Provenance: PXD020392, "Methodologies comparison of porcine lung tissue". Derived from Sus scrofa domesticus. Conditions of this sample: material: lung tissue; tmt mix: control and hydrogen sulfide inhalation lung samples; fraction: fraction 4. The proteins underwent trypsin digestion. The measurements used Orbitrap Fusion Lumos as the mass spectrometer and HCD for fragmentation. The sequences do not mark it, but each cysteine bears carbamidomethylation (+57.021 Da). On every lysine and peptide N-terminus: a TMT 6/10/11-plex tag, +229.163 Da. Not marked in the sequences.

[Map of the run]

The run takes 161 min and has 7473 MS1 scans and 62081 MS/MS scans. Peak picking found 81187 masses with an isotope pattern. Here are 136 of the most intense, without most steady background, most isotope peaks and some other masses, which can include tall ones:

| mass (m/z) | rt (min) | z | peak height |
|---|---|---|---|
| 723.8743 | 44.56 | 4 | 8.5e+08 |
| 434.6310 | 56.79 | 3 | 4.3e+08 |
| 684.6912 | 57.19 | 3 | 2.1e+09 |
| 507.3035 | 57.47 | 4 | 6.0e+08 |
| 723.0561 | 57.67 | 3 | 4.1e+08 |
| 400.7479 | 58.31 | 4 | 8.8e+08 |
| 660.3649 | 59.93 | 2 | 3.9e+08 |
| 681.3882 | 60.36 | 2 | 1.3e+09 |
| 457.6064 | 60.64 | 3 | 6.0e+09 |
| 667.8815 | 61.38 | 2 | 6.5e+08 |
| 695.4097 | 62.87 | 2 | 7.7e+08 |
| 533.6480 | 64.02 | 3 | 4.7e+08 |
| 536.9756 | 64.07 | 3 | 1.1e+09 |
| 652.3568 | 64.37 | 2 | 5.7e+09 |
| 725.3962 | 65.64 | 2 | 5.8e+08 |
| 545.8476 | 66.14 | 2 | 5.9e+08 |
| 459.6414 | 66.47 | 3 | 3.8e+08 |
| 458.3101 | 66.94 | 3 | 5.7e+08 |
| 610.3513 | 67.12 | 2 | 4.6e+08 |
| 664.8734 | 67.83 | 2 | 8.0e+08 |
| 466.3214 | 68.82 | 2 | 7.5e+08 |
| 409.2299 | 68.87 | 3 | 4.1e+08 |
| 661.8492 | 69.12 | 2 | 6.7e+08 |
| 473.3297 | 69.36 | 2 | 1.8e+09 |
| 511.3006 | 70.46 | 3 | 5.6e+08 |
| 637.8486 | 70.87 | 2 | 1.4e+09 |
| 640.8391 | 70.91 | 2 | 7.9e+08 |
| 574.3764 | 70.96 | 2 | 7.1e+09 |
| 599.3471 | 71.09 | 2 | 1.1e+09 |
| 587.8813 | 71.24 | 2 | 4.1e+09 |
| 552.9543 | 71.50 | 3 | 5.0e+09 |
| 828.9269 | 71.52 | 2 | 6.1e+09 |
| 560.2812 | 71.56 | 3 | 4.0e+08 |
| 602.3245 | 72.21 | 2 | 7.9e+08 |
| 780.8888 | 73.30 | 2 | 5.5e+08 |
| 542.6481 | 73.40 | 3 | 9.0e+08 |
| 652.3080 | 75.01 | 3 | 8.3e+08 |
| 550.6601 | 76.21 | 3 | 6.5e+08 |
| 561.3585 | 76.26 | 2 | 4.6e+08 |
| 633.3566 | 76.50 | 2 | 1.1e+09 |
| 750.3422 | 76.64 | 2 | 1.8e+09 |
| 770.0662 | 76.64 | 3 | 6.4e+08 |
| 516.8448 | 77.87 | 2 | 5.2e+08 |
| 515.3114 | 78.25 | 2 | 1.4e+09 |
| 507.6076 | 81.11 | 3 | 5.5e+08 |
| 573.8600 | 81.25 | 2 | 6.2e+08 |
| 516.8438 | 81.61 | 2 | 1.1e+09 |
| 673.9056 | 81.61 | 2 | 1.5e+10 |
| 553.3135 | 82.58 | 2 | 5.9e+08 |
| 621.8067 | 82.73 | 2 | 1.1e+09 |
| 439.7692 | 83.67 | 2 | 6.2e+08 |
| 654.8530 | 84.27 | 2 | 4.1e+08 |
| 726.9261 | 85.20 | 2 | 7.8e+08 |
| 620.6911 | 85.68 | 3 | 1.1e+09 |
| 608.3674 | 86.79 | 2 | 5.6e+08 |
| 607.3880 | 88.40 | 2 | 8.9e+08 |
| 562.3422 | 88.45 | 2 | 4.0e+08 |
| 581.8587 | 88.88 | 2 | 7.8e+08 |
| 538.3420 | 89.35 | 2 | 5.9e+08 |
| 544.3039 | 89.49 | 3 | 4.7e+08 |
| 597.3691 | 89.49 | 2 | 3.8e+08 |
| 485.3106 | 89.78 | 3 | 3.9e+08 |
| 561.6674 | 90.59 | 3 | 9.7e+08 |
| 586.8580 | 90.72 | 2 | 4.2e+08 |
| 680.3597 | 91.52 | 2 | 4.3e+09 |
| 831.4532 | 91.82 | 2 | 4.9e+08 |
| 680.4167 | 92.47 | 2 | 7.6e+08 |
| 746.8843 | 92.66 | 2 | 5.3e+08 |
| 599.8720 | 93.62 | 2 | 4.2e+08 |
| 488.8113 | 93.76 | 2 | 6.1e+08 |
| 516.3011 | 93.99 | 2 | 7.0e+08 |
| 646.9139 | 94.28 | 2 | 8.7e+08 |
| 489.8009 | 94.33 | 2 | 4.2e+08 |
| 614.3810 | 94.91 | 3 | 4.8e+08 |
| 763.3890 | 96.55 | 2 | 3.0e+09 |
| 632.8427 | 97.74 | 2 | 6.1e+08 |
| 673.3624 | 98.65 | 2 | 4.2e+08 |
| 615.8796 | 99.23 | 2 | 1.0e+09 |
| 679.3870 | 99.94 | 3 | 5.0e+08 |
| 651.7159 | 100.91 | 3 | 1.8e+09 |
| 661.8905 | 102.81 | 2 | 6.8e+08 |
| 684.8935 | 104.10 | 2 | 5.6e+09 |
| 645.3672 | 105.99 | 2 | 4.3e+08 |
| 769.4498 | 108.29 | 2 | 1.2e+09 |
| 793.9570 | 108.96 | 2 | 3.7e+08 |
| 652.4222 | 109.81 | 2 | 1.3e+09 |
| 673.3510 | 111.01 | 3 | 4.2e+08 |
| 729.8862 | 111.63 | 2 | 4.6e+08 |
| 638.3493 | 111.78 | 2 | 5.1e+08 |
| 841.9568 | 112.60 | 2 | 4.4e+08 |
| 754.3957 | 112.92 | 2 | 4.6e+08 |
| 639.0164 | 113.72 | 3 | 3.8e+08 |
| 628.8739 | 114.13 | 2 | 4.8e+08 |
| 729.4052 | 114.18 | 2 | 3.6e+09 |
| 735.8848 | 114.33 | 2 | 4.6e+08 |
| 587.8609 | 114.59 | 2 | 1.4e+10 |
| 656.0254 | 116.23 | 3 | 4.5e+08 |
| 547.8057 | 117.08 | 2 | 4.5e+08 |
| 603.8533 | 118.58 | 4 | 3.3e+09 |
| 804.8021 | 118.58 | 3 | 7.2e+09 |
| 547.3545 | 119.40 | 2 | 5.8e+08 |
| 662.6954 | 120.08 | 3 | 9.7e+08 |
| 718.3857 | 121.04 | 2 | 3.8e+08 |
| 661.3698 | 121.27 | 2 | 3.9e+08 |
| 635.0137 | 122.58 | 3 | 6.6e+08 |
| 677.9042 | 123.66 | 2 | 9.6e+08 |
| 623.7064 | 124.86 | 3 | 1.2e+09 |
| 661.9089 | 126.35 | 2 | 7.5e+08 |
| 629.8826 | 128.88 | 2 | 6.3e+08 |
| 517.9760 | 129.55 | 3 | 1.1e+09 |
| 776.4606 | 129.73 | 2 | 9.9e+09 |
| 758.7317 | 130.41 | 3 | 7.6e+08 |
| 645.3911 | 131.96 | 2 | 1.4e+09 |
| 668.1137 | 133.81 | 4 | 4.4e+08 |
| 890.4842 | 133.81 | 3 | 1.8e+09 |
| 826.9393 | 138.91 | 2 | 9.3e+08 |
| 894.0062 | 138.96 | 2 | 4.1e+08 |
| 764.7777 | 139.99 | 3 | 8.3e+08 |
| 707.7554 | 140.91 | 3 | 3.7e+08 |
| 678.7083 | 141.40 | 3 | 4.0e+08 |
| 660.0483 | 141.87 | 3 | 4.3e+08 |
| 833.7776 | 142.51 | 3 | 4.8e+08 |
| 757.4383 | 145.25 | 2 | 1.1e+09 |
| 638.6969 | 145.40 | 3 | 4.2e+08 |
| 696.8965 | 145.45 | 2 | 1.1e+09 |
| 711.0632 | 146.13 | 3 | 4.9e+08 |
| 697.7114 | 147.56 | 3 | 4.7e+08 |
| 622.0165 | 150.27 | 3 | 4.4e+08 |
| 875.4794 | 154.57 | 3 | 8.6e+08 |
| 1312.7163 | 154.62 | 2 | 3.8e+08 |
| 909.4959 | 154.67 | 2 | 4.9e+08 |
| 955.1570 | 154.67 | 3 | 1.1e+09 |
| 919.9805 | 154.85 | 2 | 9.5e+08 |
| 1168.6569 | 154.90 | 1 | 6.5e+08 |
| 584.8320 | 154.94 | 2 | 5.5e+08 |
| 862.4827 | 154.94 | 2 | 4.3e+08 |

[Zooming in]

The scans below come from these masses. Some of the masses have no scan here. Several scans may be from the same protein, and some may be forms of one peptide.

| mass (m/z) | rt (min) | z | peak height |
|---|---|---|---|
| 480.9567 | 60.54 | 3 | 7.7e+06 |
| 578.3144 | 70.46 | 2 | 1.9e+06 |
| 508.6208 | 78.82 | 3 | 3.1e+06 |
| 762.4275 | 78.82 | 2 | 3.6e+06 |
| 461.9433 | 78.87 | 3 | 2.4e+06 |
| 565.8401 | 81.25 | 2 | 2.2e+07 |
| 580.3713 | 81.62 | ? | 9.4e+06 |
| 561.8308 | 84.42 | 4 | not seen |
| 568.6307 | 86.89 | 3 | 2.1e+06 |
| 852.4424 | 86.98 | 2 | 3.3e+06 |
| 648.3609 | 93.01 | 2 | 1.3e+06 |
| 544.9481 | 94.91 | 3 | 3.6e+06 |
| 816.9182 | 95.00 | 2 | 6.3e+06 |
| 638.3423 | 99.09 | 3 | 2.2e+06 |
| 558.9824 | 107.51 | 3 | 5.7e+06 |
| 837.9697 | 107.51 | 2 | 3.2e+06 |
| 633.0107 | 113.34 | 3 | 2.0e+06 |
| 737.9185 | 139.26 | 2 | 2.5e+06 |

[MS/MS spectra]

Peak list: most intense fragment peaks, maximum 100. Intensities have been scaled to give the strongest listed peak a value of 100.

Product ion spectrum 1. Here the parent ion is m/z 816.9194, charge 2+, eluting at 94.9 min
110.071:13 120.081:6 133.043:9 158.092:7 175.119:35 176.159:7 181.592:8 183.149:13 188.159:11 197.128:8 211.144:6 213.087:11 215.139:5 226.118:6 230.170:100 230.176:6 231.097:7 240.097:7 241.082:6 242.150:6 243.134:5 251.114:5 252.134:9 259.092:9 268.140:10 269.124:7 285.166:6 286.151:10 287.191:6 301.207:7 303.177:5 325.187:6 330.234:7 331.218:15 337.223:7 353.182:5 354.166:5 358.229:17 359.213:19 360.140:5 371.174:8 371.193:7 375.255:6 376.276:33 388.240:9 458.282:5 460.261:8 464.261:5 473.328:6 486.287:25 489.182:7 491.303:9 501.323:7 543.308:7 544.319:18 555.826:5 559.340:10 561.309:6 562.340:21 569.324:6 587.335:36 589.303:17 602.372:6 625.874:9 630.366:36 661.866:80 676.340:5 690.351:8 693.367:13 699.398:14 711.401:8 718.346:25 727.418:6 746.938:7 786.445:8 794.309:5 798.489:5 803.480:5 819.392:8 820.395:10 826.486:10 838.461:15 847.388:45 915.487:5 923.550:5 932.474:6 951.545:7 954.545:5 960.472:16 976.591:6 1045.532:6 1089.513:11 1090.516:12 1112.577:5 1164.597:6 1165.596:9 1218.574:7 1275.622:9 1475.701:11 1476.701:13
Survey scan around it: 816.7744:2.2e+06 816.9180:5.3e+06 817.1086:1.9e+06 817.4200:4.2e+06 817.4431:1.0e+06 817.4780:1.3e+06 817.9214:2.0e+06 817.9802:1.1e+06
Peptide call: ETEEELEQLQR [99%]
Annotation:
230.17,tag ion
847.39,b5+
175.12,y1+
718.35,b4+
359.21,b1+
544.32,y4+
589.30,b3+
960.47,b6+
331.22,a1+
1090.52,b7+ isotope
1089.51,b7+
286.15,y2-NH3+
786.45,y6+
460.26,b2+
690.35,a4+
819.39,a5+
489.18,internal TEEE
371.19,internal LEQ
158.09,y1-NH3+
561.31,a3+
285.17,y2-H2O+
932.47,a6+
353.18,internal LEQ-H2O
303.18,y2+
360.14,internal TEE
915.49,y7+
Probably co-isolated: QQTPPGLCPLAGNSVHADK/3 at m/z 816.77, with y1+ 376.28, b2+ 486.29, y2+ 491.30, y3+ 562.34, b3+ 587.34, y4+ 699.40, b6+ 838.46, b7+ 951.55

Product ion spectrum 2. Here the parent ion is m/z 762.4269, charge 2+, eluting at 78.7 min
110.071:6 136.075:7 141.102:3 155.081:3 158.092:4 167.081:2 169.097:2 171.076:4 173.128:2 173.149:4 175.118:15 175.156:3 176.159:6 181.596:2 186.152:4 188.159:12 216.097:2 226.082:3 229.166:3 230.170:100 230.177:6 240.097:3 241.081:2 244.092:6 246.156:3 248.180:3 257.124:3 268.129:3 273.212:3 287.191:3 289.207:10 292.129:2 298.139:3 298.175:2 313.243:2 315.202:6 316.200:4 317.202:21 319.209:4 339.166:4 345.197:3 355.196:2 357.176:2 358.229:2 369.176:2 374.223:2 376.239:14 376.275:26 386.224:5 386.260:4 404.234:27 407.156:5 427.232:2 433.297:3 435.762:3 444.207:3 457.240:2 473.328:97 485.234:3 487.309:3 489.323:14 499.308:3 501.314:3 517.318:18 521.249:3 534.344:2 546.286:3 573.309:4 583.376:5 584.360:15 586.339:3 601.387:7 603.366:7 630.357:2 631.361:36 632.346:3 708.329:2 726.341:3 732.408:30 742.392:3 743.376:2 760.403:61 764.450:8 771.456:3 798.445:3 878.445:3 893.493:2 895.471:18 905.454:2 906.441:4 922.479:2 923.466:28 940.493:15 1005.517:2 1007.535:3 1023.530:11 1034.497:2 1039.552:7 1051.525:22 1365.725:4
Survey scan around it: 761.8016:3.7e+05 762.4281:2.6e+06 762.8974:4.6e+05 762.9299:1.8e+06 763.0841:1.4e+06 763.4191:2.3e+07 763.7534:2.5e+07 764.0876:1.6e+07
Peptide call: SSLNEYQPK [99%]
Annotation:
230.17,tag ion
473.33,y2+
760.40,b5+
631.36,b4+
732.41,a5+
923.47,b6+
404.23,b2+
376.28,y1+
1051.53,b7+
317.20,b1+
517.32,b3+
895.47,a6+
584.36,y3-NH3+
489.32,a3+
376.24,a2+
1023.53,a7+
289.21,a1+
764.45,y4+
603.37,a4+
601.39,y3+
136.08,Imm-Y
244.09,internal NE
386.22,b2-H2O+
583.38,y3-H2O+
407.16,internal NEY
339.17,internal LNE-H2O
906.44,b6-NH3+
1007.54,y6+
226.08,internal NE-H2O
444.21,internal SLNE
499.31,b3-H2O+
742.39,b5-H2O+
216.10,internal NE-CO
743.38,b5-NH3+
905.45,b6-H2O+
1034.50,b7-NH3+
357.18,internal LNE
292.13,internal YQ
893.49,y5+

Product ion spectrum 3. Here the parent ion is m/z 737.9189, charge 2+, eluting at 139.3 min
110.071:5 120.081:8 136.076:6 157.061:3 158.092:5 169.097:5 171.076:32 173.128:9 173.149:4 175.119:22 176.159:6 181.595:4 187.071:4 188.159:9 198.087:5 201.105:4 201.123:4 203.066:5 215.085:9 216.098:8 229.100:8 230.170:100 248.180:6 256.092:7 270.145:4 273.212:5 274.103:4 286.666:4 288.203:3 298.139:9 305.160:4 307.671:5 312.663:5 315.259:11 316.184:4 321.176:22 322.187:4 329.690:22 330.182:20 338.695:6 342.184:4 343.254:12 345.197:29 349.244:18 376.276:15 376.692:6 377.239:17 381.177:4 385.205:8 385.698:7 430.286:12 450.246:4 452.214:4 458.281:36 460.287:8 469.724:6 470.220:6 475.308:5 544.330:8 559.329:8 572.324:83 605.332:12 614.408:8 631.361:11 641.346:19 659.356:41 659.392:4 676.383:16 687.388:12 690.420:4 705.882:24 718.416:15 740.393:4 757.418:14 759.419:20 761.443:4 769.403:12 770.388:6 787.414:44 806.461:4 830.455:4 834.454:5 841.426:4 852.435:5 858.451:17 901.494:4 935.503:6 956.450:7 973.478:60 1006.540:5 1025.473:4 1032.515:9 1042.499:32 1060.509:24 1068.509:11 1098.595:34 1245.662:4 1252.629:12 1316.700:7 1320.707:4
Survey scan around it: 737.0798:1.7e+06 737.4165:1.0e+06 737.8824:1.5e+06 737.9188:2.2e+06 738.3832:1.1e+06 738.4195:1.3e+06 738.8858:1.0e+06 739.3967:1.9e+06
Peptide call: FPMLPAETALR [90%]
Annotation:
230.17,tag ion
1098.60,y10+
175.12,y1+
349.24,a1+
377.24,b1+
718.42,b4+
757.42,y7+
605.33,b3+
120.08,Imm-F
460.29,y4+
158.09,y1-NH3+
690.42,a4+
740.39,y7-NH3+
288.20,y2+

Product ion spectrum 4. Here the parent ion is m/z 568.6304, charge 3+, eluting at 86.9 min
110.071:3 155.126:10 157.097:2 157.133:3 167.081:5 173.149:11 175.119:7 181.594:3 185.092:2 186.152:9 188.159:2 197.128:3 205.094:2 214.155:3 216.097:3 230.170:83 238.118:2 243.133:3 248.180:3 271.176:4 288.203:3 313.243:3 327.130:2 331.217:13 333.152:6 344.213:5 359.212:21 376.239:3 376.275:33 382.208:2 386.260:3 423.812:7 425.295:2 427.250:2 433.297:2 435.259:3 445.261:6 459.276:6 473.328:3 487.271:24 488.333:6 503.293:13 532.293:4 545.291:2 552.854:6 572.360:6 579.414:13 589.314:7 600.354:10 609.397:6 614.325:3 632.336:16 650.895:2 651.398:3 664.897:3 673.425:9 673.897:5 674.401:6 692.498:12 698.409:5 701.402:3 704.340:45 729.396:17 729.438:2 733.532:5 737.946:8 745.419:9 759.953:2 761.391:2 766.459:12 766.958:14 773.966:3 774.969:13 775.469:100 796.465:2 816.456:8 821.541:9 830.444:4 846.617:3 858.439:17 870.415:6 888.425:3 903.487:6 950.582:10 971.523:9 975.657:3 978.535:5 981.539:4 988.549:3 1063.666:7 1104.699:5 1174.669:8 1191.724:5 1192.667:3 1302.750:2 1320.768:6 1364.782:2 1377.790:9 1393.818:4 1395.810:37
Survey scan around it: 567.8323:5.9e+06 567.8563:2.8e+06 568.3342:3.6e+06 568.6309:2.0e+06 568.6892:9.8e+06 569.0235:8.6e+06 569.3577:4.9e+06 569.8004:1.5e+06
Peptide call: NTSGDPSALESQIR [99%]
Annotation:
230.17,tag ion
704.34,b5+
632.34,y5+
503.29,y4+
745.42,y6+
816.46,y7+
175.12,y1+
589.31,b4+
445.26,b2+
903.49,y8+
870.42,b7-H2O+
344.21,b1+
271.18,y2-NH3+
532.29,b3+
888.43,b7+
614.33,y5-H2O+
288.20,y2+
427.25,b2-H2O+

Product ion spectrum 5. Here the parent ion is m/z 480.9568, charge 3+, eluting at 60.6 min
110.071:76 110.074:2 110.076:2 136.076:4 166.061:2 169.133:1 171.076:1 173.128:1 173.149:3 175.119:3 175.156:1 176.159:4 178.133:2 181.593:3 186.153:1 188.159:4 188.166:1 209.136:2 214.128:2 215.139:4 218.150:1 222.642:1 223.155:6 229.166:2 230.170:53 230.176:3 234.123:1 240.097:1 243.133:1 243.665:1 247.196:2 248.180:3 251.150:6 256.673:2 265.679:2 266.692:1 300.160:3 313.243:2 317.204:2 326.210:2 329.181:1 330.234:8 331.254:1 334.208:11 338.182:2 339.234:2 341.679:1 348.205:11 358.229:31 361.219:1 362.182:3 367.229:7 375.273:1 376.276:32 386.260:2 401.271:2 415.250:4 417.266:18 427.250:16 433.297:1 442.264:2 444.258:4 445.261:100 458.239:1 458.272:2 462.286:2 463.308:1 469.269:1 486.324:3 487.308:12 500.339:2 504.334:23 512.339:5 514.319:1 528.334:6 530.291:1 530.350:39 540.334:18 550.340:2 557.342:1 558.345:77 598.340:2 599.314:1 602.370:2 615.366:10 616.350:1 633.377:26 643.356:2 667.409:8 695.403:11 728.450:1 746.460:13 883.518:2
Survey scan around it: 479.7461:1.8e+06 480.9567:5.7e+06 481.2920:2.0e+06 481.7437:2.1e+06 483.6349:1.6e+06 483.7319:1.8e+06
Peptide call: QSIHLEQK [99%]
Annotation:
445.26,b2+
558.35,b3+
110.07,Imm-H
230.17,tag ion
530.35,a3+
376.28,y1+
358.23,b1+
633.38,y3+
504.33,y2+
540.33,b3-H2O+
417.27,a2+
427.25,b2-H2O+
746.46,y4+
487.31,y2-NH3+
348.21,b4++
695.40,b4+
615.37,y3-H2O+
330.23,a1+
667.41,a4+
251.15,internal IH
223.16,internal IH-CO
215.14,internal LE-CO
486.32,y2-H2O+
883.52,y5+
338.18,internal SIH
442.26,y5++
243.13,internal LE
469.27,b6++
616.35,y3-NH3+
728.45,y4-H2O+

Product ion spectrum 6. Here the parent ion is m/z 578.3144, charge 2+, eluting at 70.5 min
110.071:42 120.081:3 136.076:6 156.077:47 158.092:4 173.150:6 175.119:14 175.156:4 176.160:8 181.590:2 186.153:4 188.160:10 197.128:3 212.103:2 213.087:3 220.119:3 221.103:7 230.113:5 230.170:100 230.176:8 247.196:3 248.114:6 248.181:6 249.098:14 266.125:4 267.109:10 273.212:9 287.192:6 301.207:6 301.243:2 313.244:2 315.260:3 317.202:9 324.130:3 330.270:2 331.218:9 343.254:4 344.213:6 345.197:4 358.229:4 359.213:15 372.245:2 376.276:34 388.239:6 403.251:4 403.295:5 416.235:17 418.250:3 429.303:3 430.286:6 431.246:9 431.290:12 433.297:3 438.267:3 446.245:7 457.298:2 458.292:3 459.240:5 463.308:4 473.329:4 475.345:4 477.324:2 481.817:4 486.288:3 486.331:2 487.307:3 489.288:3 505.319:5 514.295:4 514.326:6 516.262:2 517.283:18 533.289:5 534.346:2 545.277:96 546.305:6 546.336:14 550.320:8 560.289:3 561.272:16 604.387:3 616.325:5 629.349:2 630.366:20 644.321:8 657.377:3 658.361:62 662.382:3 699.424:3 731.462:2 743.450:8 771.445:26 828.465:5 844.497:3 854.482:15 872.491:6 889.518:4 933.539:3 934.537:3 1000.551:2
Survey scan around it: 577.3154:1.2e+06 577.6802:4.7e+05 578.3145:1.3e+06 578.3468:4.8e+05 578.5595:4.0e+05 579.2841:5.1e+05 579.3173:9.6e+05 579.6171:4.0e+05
Peptide call: GEEILTQH [99%]
Annotation:
230.17,tag ion
545.28,b3+
658.36,b4+
156.08,y1+
110.07,Imm-H
771.45,b5+
630.37,a4+
517.28,a3+
416.24,b2+
854.48,b6-H2O+
267.11,y2-NH3+
743.45,a5+
287.19,b1+
388.24,a2+
872.49,b6+
266.13,y2-H2O+
844.50,a6+
1000.55,b7+

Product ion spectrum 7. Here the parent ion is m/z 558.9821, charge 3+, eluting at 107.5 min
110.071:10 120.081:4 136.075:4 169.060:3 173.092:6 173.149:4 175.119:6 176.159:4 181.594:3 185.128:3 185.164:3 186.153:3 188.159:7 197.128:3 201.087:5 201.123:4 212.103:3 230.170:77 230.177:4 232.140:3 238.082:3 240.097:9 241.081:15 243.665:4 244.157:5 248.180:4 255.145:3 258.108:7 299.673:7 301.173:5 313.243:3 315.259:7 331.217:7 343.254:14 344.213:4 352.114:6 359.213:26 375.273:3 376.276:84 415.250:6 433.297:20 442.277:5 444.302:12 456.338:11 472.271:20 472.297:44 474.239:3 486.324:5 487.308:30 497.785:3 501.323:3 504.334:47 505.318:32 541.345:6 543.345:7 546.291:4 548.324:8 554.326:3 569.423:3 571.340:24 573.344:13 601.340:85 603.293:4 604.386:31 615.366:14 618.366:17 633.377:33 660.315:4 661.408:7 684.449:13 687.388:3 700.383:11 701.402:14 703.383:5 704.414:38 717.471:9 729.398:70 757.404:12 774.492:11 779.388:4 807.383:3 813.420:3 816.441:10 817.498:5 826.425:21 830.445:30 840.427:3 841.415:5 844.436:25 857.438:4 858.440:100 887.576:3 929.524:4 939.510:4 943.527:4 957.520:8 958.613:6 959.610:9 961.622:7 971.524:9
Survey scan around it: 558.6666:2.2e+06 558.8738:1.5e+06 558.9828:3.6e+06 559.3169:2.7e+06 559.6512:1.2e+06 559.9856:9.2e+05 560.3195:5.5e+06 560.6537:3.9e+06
Peptide call: ELEQELAEQK [99%]
Annotation:
858.44,b5+
601.34,b3+
376.28,y1+
230.17,tag ion
729.40,b4+
504.33,y2+
472.30,b2+
704.41,y4+
633.38,y3+
487.31,y2-NH3+
830.45,a5+
359.21,b1+
701.40,a4+
615.37,y3-H2O+
573.34,a3+
444.30,a2+
240.10,internal EQ-H2O
971.52,b6+
331.22,a1+
258.11,internal EQ
173.09,internal AE-CO
817.50,y5+
244.16,y2-NH3++
201.09,internal AE
841.42,b5-NH3+
486.32,y2-H2O+
943.53,a6+
687.39,y4-NH3+
185.13,internal LA
840.43,b5-H2O+
Probably co-isolated: NAGVEGSLIVEK/3 at m/z 558.67, with b2+ 415.25, b3+ 472.27, y2+ 505.32, b4+ 571.34, y3+ 604.39, b5+ 700.38, y4+ 717.47, b6+ 757.40, b7+ 844.44, b8+ 957.52

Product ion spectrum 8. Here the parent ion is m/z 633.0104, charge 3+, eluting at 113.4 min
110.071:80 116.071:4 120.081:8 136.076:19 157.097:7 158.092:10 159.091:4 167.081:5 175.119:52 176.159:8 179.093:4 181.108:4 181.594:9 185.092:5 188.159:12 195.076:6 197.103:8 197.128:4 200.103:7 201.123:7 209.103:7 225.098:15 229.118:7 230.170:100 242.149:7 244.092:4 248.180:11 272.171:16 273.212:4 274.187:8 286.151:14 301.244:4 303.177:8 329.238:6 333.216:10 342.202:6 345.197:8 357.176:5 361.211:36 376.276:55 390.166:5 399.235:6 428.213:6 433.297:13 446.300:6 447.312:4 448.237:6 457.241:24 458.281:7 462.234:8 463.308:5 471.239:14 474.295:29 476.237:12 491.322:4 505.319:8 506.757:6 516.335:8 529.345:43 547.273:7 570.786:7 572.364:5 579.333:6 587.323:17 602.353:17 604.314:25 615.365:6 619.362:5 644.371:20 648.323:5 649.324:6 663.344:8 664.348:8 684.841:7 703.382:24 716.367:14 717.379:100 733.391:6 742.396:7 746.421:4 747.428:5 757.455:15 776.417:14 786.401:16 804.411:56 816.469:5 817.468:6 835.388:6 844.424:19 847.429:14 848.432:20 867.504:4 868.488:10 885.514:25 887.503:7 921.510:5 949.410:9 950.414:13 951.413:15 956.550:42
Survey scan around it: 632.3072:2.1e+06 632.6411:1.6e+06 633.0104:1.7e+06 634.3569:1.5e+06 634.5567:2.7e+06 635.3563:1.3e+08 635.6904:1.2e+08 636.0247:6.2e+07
Peptide call: MIQDSHAQLDLLQR [99%]
Annotation:
717.38,b4+
230.17,tag ion
110.07,Imm-H
804.41,b5+
175.12,y1+
529.35,y4+
956.55,y8+
361.21,b1+
474.30,b2+
885.51,y7+
644.37,y5+
602.35,b3+
786.40,b5-H2O+
757.46,y6+
225.10,internal SH
286.15,y2-NH3+
776.42,a5+
471.24,b6++
158.09,y1-NH3+
333.22,a1+
868.49,y7-NH3+
197.10,internal SH-CO
462.23,b6-H2O++
303.18,y2+
684.84,b10++
570.79,b8++
229.12,internal LD
209.10,internal HA
200.10,internal AQ
242.15,internal IQ
201.12,internal LD-CO
428.21,internal AQLD
446.30,a2+
506.76,b7++
399.24,y3-NH3+
342.20,internal LDL
357.18,internal IQD
867.50,y7-H2O+
181.11,internal HA-CO
244.09,internal QD

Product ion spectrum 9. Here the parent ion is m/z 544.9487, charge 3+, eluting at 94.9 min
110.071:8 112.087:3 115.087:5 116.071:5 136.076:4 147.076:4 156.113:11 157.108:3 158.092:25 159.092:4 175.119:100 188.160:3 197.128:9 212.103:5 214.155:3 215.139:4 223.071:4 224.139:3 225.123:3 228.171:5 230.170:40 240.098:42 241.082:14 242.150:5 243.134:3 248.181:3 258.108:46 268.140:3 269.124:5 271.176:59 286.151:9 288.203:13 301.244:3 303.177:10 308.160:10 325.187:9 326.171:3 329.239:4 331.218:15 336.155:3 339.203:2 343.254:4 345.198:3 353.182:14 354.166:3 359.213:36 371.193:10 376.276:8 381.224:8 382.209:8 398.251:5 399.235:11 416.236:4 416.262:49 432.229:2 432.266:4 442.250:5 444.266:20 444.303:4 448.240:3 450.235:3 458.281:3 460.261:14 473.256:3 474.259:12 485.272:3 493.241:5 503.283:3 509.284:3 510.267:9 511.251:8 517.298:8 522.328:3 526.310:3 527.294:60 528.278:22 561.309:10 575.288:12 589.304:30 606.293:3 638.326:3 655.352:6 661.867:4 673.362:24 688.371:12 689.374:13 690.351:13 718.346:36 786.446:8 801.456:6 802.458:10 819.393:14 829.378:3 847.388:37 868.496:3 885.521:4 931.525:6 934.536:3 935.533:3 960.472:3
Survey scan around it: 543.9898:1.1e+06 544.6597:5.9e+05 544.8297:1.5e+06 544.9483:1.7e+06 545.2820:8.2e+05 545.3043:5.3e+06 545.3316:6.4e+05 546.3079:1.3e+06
Same neutral mass as scan 1, at another charge and at about the same time. Shared peaks include scan 1's b2+, b3+, b4+, b5+, b6+, y1+, y2+ and y6+.
Peptide call: ETEEELEQLQR [99%]
Annotation:
175.12,y1+
527.29,y4-NH3+
416.26,y3+
258.11,internal EQ
240.10,internal EQ-H2O
230.17,tag ion
847.39,b5+
359.21,b1+
718.35,b4+
589.30,b3+
158.09,y1-NH3+
673.36,y5+
331.22,a1+
353.18,internal LEQ-H2O
460.26,b2+
819.39,a5+
690.35,a4+
399.24,y3-NH3+
371.19,internal LEQ
303.18,y2+
561.31,a3+
286.15,y2-NH3+
786.45,y6+
655.35,y5-H2O+
242.15,internal QL
442.25,b2-H2O+
398.25,y3-H2O+
432.27,a2+
215.14,internal EL-CO
157.11,y1-H2O+
526.31,y4-H2O+
960.47,b6+
829.38,b5-H2O+
225.12,internal EL-H2O
243.13,internal EL
214.16,internal QL-CO
112.09,Imm-R-NH3

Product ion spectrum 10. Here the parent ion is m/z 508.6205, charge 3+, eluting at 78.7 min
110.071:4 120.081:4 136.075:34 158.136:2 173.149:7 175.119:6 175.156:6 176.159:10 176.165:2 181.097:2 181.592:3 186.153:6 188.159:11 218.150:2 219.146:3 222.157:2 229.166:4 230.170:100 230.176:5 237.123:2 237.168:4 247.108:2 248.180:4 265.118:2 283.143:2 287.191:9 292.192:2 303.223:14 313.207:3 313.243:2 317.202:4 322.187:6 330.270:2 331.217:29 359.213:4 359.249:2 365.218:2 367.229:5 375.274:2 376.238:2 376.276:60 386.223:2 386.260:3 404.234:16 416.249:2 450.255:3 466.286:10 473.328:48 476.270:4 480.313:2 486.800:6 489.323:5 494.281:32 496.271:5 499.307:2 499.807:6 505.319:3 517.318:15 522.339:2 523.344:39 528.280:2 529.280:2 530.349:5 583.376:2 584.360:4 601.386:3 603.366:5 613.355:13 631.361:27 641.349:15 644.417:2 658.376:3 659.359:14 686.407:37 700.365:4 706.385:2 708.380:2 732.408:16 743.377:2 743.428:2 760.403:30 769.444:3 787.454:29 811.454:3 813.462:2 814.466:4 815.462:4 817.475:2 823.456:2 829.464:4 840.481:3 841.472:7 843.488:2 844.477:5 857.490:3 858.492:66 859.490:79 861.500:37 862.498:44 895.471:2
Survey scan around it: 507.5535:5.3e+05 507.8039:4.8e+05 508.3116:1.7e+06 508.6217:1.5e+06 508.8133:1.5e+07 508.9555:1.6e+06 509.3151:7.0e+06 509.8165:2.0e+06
Same neutral mass as scan 2, in a different charge state and at about the same time. Recurring here: scan 2's b1+, b2+, b3+, b4+, b5+, y1+, y2+ and y3+.
Peptide call: SSLNEYQPK [99%]
Annotation:
230.17,tag ion
376.28,y1+
473.33,y2+
136.08,Imm-Y
760.40,b5+
631.36,b4+
732.41,a5+
404.23,b2+
517.32,b3+
613.36,b4-H2O+
603.37,a4+
489.32,a3+
237.17,y2++
317.20,b1+
584.36,y3-NH3+
601.39,y3+
376.24,a2+
583.38,y3-H2O+
743.38,b5-NH3+
386.22,b2-H2O+
359.25,y1-NH3+
499.31,b3-H2O+

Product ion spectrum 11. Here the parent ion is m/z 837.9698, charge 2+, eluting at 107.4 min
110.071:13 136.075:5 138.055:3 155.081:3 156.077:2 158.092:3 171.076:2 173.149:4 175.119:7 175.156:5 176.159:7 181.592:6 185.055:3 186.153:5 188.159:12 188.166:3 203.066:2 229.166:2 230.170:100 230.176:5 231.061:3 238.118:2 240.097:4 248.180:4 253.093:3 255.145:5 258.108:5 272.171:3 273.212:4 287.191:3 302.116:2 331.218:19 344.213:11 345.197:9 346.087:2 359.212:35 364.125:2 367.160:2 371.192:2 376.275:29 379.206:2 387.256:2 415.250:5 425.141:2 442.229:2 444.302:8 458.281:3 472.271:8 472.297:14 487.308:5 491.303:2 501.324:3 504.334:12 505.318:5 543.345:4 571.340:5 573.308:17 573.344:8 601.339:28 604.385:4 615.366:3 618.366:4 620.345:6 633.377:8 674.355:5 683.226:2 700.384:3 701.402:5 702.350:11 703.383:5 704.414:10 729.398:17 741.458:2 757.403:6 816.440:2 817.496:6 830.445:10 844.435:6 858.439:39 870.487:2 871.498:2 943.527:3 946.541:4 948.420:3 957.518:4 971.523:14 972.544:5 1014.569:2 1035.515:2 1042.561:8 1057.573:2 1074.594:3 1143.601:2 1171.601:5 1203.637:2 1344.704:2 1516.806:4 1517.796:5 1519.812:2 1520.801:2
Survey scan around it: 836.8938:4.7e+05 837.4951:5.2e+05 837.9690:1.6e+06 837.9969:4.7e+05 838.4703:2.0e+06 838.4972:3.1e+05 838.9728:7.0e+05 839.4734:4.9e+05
Same neutral mass as scan 7, in a different charge state and at about the same time. The peaks in common include scan 7's b4+, b5+, b6+, y1+, y2+, y3+, y4+ and y5+.
Peptide call: ELEQELAEQK [99%]
Annotation:
230.17,tag ion
858.44,b5+
359.21,b1+
376.28,y1+
601.34,b3+
331.22,a1+
729.40,b4+
971.52,b6+
472.30,b2+
504.33,y2+
704.41,y4+
830.45,a5+
444.30,a2+
633.38,y3+
573.34,a3+
1042.56,b7+
817.50,y5+
1171.60,b8+
701.40,a4+
487.31,y2-NH3+
946.54,y6+
943.53,a6+
615.37,y3-H2O+
1074.59,y7+
371.19,internal LEQ
1057.57,y7-NH3+
442.23,internal QELA
1203.64,y8+
1014.57,a7+
Probably co-isolated: NAGVEGSLIVEK/2 at m/z 837.50, with b2+ 415.25, b3+ 472.27, y2+ 505.32, b4+ 571.34, y3+ 604.39, b5+ 700.38, b6+ 757.40, b7+ 844.44, b8+ 957.52

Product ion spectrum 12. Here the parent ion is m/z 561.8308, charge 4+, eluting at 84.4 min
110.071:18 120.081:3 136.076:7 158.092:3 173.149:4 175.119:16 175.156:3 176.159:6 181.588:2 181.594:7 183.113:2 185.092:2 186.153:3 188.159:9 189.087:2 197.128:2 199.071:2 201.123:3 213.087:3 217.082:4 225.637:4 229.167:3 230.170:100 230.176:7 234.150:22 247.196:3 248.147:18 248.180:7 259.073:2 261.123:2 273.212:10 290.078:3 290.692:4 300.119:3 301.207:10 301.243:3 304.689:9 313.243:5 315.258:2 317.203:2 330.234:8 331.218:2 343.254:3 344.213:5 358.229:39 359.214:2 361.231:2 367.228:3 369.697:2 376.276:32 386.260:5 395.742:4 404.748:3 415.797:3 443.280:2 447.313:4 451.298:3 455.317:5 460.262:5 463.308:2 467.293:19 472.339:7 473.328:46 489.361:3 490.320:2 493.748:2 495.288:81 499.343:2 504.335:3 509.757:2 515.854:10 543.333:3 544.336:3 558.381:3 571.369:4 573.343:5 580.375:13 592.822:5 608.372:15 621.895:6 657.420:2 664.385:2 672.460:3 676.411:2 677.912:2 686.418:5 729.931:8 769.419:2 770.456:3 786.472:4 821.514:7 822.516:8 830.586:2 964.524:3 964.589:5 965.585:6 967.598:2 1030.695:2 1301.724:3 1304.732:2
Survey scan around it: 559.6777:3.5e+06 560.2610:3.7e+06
Peptide call: QHLLSEM(ox)ESLKPK isolated at M+1 [99%]
Annotation:
230.17,tag ion
495.29,b2+
473.33,y2+
358.23,b1+
376.28,y1+
467.29,a2+
110.07,Imm-H
248.15,b2++
608.37,b3+
580.38,y6++
515.85,y5++
304.69,b3++
330.23,a1+
472.34,y4++
460.26,b6-H2O++
455.32,y2-H2O+
395.74,b5-H2O++
571.37,y6-H2O++
217.08,internal SE
201.12,internal LS
415.80,y3++
558.38,internal SLK
404.75,b5++
361.23,b4++
183.11,internal LS-H2O
199.07,internal SE-H2O
830.59,y3+
1030.70,y5+
189.09,internal SE-CO

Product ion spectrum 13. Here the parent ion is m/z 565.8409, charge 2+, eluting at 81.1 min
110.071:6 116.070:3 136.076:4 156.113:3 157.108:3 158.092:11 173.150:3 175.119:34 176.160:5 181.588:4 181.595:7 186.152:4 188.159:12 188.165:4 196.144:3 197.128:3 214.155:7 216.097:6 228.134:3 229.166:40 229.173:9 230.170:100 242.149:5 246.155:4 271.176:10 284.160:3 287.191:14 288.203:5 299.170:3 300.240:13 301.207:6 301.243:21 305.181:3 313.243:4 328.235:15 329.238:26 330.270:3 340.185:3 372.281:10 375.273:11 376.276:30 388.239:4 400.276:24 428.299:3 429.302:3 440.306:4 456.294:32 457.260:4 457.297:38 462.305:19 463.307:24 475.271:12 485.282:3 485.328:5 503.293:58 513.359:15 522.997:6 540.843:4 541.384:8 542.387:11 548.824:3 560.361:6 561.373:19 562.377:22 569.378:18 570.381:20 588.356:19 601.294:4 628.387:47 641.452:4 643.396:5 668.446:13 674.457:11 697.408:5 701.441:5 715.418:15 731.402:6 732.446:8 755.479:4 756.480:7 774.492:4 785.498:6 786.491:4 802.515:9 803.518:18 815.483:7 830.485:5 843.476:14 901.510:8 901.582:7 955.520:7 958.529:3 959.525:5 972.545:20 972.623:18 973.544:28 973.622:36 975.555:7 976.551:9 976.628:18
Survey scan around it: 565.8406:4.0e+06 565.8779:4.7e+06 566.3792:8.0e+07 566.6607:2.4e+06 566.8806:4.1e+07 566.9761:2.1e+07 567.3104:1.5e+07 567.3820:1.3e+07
Peptide call: GIIDSQIR [99%]
Annotation:
230.17,tag ion
503.29,y4+
628.39,b4+
175.12,y1+
400.28,b2+
513.36,b3+
715.42,b5+
843.48,b6+
287.19,b1+
158.09,y1-NH3+
271.18,y2-NH3+
372.28,a2+
815.48,a6+
731.40,y6+
697.41,b5-H2O+
288.20,y2+
601.29,y5-NH3+
485.28,y4-H2O+
157.11,y1-H2O+

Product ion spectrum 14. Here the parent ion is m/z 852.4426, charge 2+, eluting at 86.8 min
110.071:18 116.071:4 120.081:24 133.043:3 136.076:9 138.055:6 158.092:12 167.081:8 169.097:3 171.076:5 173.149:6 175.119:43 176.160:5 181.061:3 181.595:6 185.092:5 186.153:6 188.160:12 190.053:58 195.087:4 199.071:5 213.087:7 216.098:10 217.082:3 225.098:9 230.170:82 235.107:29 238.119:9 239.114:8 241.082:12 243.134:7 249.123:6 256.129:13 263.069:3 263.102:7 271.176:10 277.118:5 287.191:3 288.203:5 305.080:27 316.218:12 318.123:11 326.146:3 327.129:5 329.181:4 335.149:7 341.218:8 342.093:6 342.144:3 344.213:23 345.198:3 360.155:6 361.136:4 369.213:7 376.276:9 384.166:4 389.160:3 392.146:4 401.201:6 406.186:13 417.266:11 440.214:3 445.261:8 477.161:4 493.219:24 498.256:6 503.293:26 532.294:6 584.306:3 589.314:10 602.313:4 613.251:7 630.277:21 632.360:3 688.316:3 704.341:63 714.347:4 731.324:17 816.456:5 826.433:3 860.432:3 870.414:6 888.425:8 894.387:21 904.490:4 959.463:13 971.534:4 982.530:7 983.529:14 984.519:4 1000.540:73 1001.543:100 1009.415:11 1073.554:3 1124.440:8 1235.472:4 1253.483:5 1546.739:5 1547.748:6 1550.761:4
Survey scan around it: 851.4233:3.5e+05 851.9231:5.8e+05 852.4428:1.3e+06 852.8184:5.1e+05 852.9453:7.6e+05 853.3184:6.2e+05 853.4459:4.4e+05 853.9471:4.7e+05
The same neutral mass as scan 4, in a different charge state and at about the same time. Recurring here: scan 4's b3+, b4+, b5+, b7+, y1+, y2+, y4+ and y7+.
Peptide call: NTSGDPSALESQIR [99%]
Annotation:
230.17,tag ion
1000.54,y9+
704.34,b5+
175.12,y1+
503.29,y4+
344.21,b1+
959.46,b8+
256.13,internal PSA
158.09,y1-NH3+
316.22,a1+
417.27,a2+
271.18,y2-NH3+
589.31,b4+
238.12,internal PSA-H2O
445.26,b2+
888.43,b7+
982.53,y9-H2O+
369.21,internal PSAL
498.26,internal PSALE
870.41,b7-H2O+
401.20,internal SALE
532.29,b3+
288.20,y2+
816.46,y7+
361.14,internal TSGD
329.18,internal SQI
860.43,a7+

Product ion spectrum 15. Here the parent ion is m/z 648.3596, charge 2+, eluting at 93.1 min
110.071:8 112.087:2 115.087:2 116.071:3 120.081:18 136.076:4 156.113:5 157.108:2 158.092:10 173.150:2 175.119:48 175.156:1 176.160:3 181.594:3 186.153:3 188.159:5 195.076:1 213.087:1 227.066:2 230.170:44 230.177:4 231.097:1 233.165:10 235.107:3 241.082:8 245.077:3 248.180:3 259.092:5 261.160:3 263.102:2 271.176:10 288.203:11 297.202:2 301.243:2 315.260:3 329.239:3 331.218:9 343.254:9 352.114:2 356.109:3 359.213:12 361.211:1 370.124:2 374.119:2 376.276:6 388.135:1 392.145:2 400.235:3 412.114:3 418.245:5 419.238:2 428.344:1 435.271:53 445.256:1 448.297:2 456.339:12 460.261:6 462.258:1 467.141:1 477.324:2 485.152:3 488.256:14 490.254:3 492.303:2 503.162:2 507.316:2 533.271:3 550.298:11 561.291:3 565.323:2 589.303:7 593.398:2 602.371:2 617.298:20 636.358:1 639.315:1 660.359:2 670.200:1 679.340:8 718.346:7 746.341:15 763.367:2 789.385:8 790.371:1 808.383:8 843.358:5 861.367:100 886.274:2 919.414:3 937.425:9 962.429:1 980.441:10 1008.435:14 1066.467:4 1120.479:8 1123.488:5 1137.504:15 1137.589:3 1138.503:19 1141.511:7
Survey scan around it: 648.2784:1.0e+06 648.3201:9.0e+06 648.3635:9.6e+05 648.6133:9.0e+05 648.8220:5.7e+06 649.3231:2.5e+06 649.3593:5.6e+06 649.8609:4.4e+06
Peptide call: MEAVEMK [65%]
Annotation:
230.17,tag ion
359.21,y4-H2O++
376.28,y1+
490.25,b2+
561.29,b3+
660.36,b4+
507.32,y2+
361.21,b1+
636.36,y3+
462.26,a2+

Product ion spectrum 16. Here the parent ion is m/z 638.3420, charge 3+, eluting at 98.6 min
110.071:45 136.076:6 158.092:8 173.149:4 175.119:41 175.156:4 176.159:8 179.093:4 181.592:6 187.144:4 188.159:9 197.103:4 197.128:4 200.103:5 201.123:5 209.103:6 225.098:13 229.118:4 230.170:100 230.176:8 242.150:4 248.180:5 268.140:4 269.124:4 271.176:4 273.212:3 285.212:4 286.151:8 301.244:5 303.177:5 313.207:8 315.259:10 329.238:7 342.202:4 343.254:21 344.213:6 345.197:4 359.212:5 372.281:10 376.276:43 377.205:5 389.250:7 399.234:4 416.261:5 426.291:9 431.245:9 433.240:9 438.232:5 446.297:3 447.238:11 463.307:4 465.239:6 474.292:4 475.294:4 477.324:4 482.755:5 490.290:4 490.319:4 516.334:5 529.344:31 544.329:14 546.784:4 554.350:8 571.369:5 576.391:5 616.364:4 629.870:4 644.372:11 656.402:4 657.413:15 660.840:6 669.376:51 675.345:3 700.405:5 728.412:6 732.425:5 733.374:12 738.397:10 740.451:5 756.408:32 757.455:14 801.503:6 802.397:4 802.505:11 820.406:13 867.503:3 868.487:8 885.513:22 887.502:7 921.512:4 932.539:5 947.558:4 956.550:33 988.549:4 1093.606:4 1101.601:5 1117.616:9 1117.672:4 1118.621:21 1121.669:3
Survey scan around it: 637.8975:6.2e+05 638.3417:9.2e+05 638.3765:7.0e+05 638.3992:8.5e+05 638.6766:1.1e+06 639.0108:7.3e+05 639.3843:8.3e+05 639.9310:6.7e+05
Against scan 8, the neutral mass is about 15.99 Da heavier. The peaks in common include scan 8's y1+, y2+, y4+, y5+, y6+, y7+ and y8+. Shifted by that mass: that scan's b1+ to 377.21, b2+ to 490.29, b4+ to 733.37, b5+ to 820.41.
Peptide call: M(ox)IQDSHAQLDLLQR [99%]
Annotation:
230.17,tag ion
669.38,b4-CH4SO+
110.07,Imm-H
175.12,y1+
956.55,y8+
756.41,b5-CH4SO+
529.34,y4+
885.51,y7+
757.46,y6+
820.41,b5+
733.37,b4+
644.37,y5+
426.29,b2-CH4SO+
554.35,b3-CH4SO+
158.09,y1-NH3+
286.15,y2-NH3+
868.49,y7-NH3+
377.21,b1+
416.26,y3+
303.18,y2+
1093.61,y9+
490.29,b2+
802.40,b5-H2O+
342.20,internal LDL
399.23,y3-NH3+
867.50,y7-H2O+

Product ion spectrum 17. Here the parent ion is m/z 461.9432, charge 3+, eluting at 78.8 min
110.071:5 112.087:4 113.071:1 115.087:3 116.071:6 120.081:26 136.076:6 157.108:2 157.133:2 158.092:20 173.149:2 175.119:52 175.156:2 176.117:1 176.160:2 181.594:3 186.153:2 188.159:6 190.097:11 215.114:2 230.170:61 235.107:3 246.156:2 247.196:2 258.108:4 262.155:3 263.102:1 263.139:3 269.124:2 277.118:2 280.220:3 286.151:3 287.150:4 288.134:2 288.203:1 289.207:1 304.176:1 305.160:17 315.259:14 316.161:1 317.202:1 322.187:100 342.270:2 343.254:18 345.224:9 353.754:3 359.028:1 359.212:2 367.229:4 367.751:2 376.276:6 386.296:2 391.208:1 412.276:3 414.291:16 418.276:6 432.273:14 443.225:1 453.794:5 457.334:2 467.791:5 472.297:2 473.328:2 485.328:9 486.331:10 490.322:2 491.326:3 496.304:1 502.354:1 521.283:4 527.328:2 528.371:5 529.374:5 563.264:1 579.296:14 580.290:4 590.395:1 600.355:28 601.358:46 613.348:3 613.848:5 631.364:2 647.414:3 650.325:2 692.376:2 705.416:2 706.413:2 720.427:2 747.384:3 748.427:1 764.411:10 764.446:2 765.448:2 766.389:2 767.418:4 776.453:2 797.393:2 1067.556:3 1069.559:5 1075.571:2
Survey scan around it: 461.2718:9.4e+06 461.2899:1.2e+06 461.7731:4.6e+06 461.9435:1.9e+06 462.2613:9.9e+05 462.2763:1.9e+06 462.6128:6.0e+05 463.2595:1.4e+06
Peptide call: KFEAFQR [75%]
Annotation:
230.17,tag ion
175.12,y1+
120.08,Imm-F
158.09,y1-NH3+
432.27,b3++
467.79,b4++
521.28,y4+
112.09,Imm-R-NH3
286.15,y2-NH3+
157.11,y1-H2O+
797.39,y6+
650.33,y5+
367.75,b2++

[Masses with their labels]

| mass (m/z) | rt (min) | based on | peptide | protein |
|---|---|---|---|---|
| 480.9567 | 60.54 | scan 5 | QSIHLEQK | Nesprin-1 (A0A480VIL0) |
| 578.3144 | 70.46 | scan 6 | GEEILTQH | Nesprin-1 (A0A480VIL0) |
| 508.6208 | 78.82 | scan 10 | SSLNEYQPK | Nesprin-1 (A0A480VIL0) |
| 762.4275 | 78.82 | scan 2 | SSLNEYQPK | Nesprin-1 (A0A480VIL0) |
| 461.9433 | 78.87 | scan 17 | KFEAFQR (uncertain) | Nesprin-1 (A0A480VIL0), if the peptide is right |
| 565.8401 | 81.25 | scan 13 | GIIDSQIR | Nesprin-1 (A0A480VIL0) |
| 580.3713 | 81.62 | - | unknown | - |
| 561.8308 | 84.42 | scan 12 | QHLLSEM(ox)ESLKPK isolated at M+1 | Nesprin-1 (A0A480VIL0) |
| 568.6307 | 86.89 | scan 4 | NTSGDPSALESQIR | Nesprin-1 (A0A480VIL0) |
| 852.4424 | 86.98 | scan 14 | NTSGDPSALESQIR | Nesprin-1 (A0A480VIL0) |
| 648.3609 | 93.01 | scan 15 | MEAVEMK (uncertain) | Nesprin-1 (A0A480VIL0), if the peptide is right |
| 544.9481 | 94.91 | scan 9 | ETEEELEQLQR | Nesprin-1 (A0A480VIL0) |
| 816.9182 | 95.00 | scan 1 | ETEEELEQLQR | Nesprin-1 (A0A480VIL0) |
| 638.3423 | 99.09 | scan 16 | M(ox)IQDSHAQLDLLQR | Nesprin-1 (A0A480VIL0) |
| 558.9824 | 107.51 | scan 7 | ELEQELAEQK | Nesprin-1 (A0A480VIL0) |
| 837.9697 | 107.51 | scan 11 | ELEQELAEQK | Nesprin-1 (A0A480VIL0) |
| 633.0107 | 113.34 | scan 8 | MIQDSHAQLDLLQR | Nesprin-1 (A0A480VIL0) |
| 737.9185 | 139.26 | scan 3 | FPMLPAETALR | Nesprin-1 (A0A480VIL0) |

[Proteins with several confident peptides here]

- Scans 1, 2, 3, 4, 5, 6, 7, 8, 9, 10, 11, 12, 13, 14 and 16: 10 peptides of Nesprin-1 (A0A480VIL0). These scans cover residues 5085-5098, 5674-5686, 6237-6246, 6256-6263, 6376-6383, 6738-6746, 7557-7564, 8347-8360, 8371-8381 and 8482-8492 of its 8821 residues. Scans 15 and 17 may belong here too.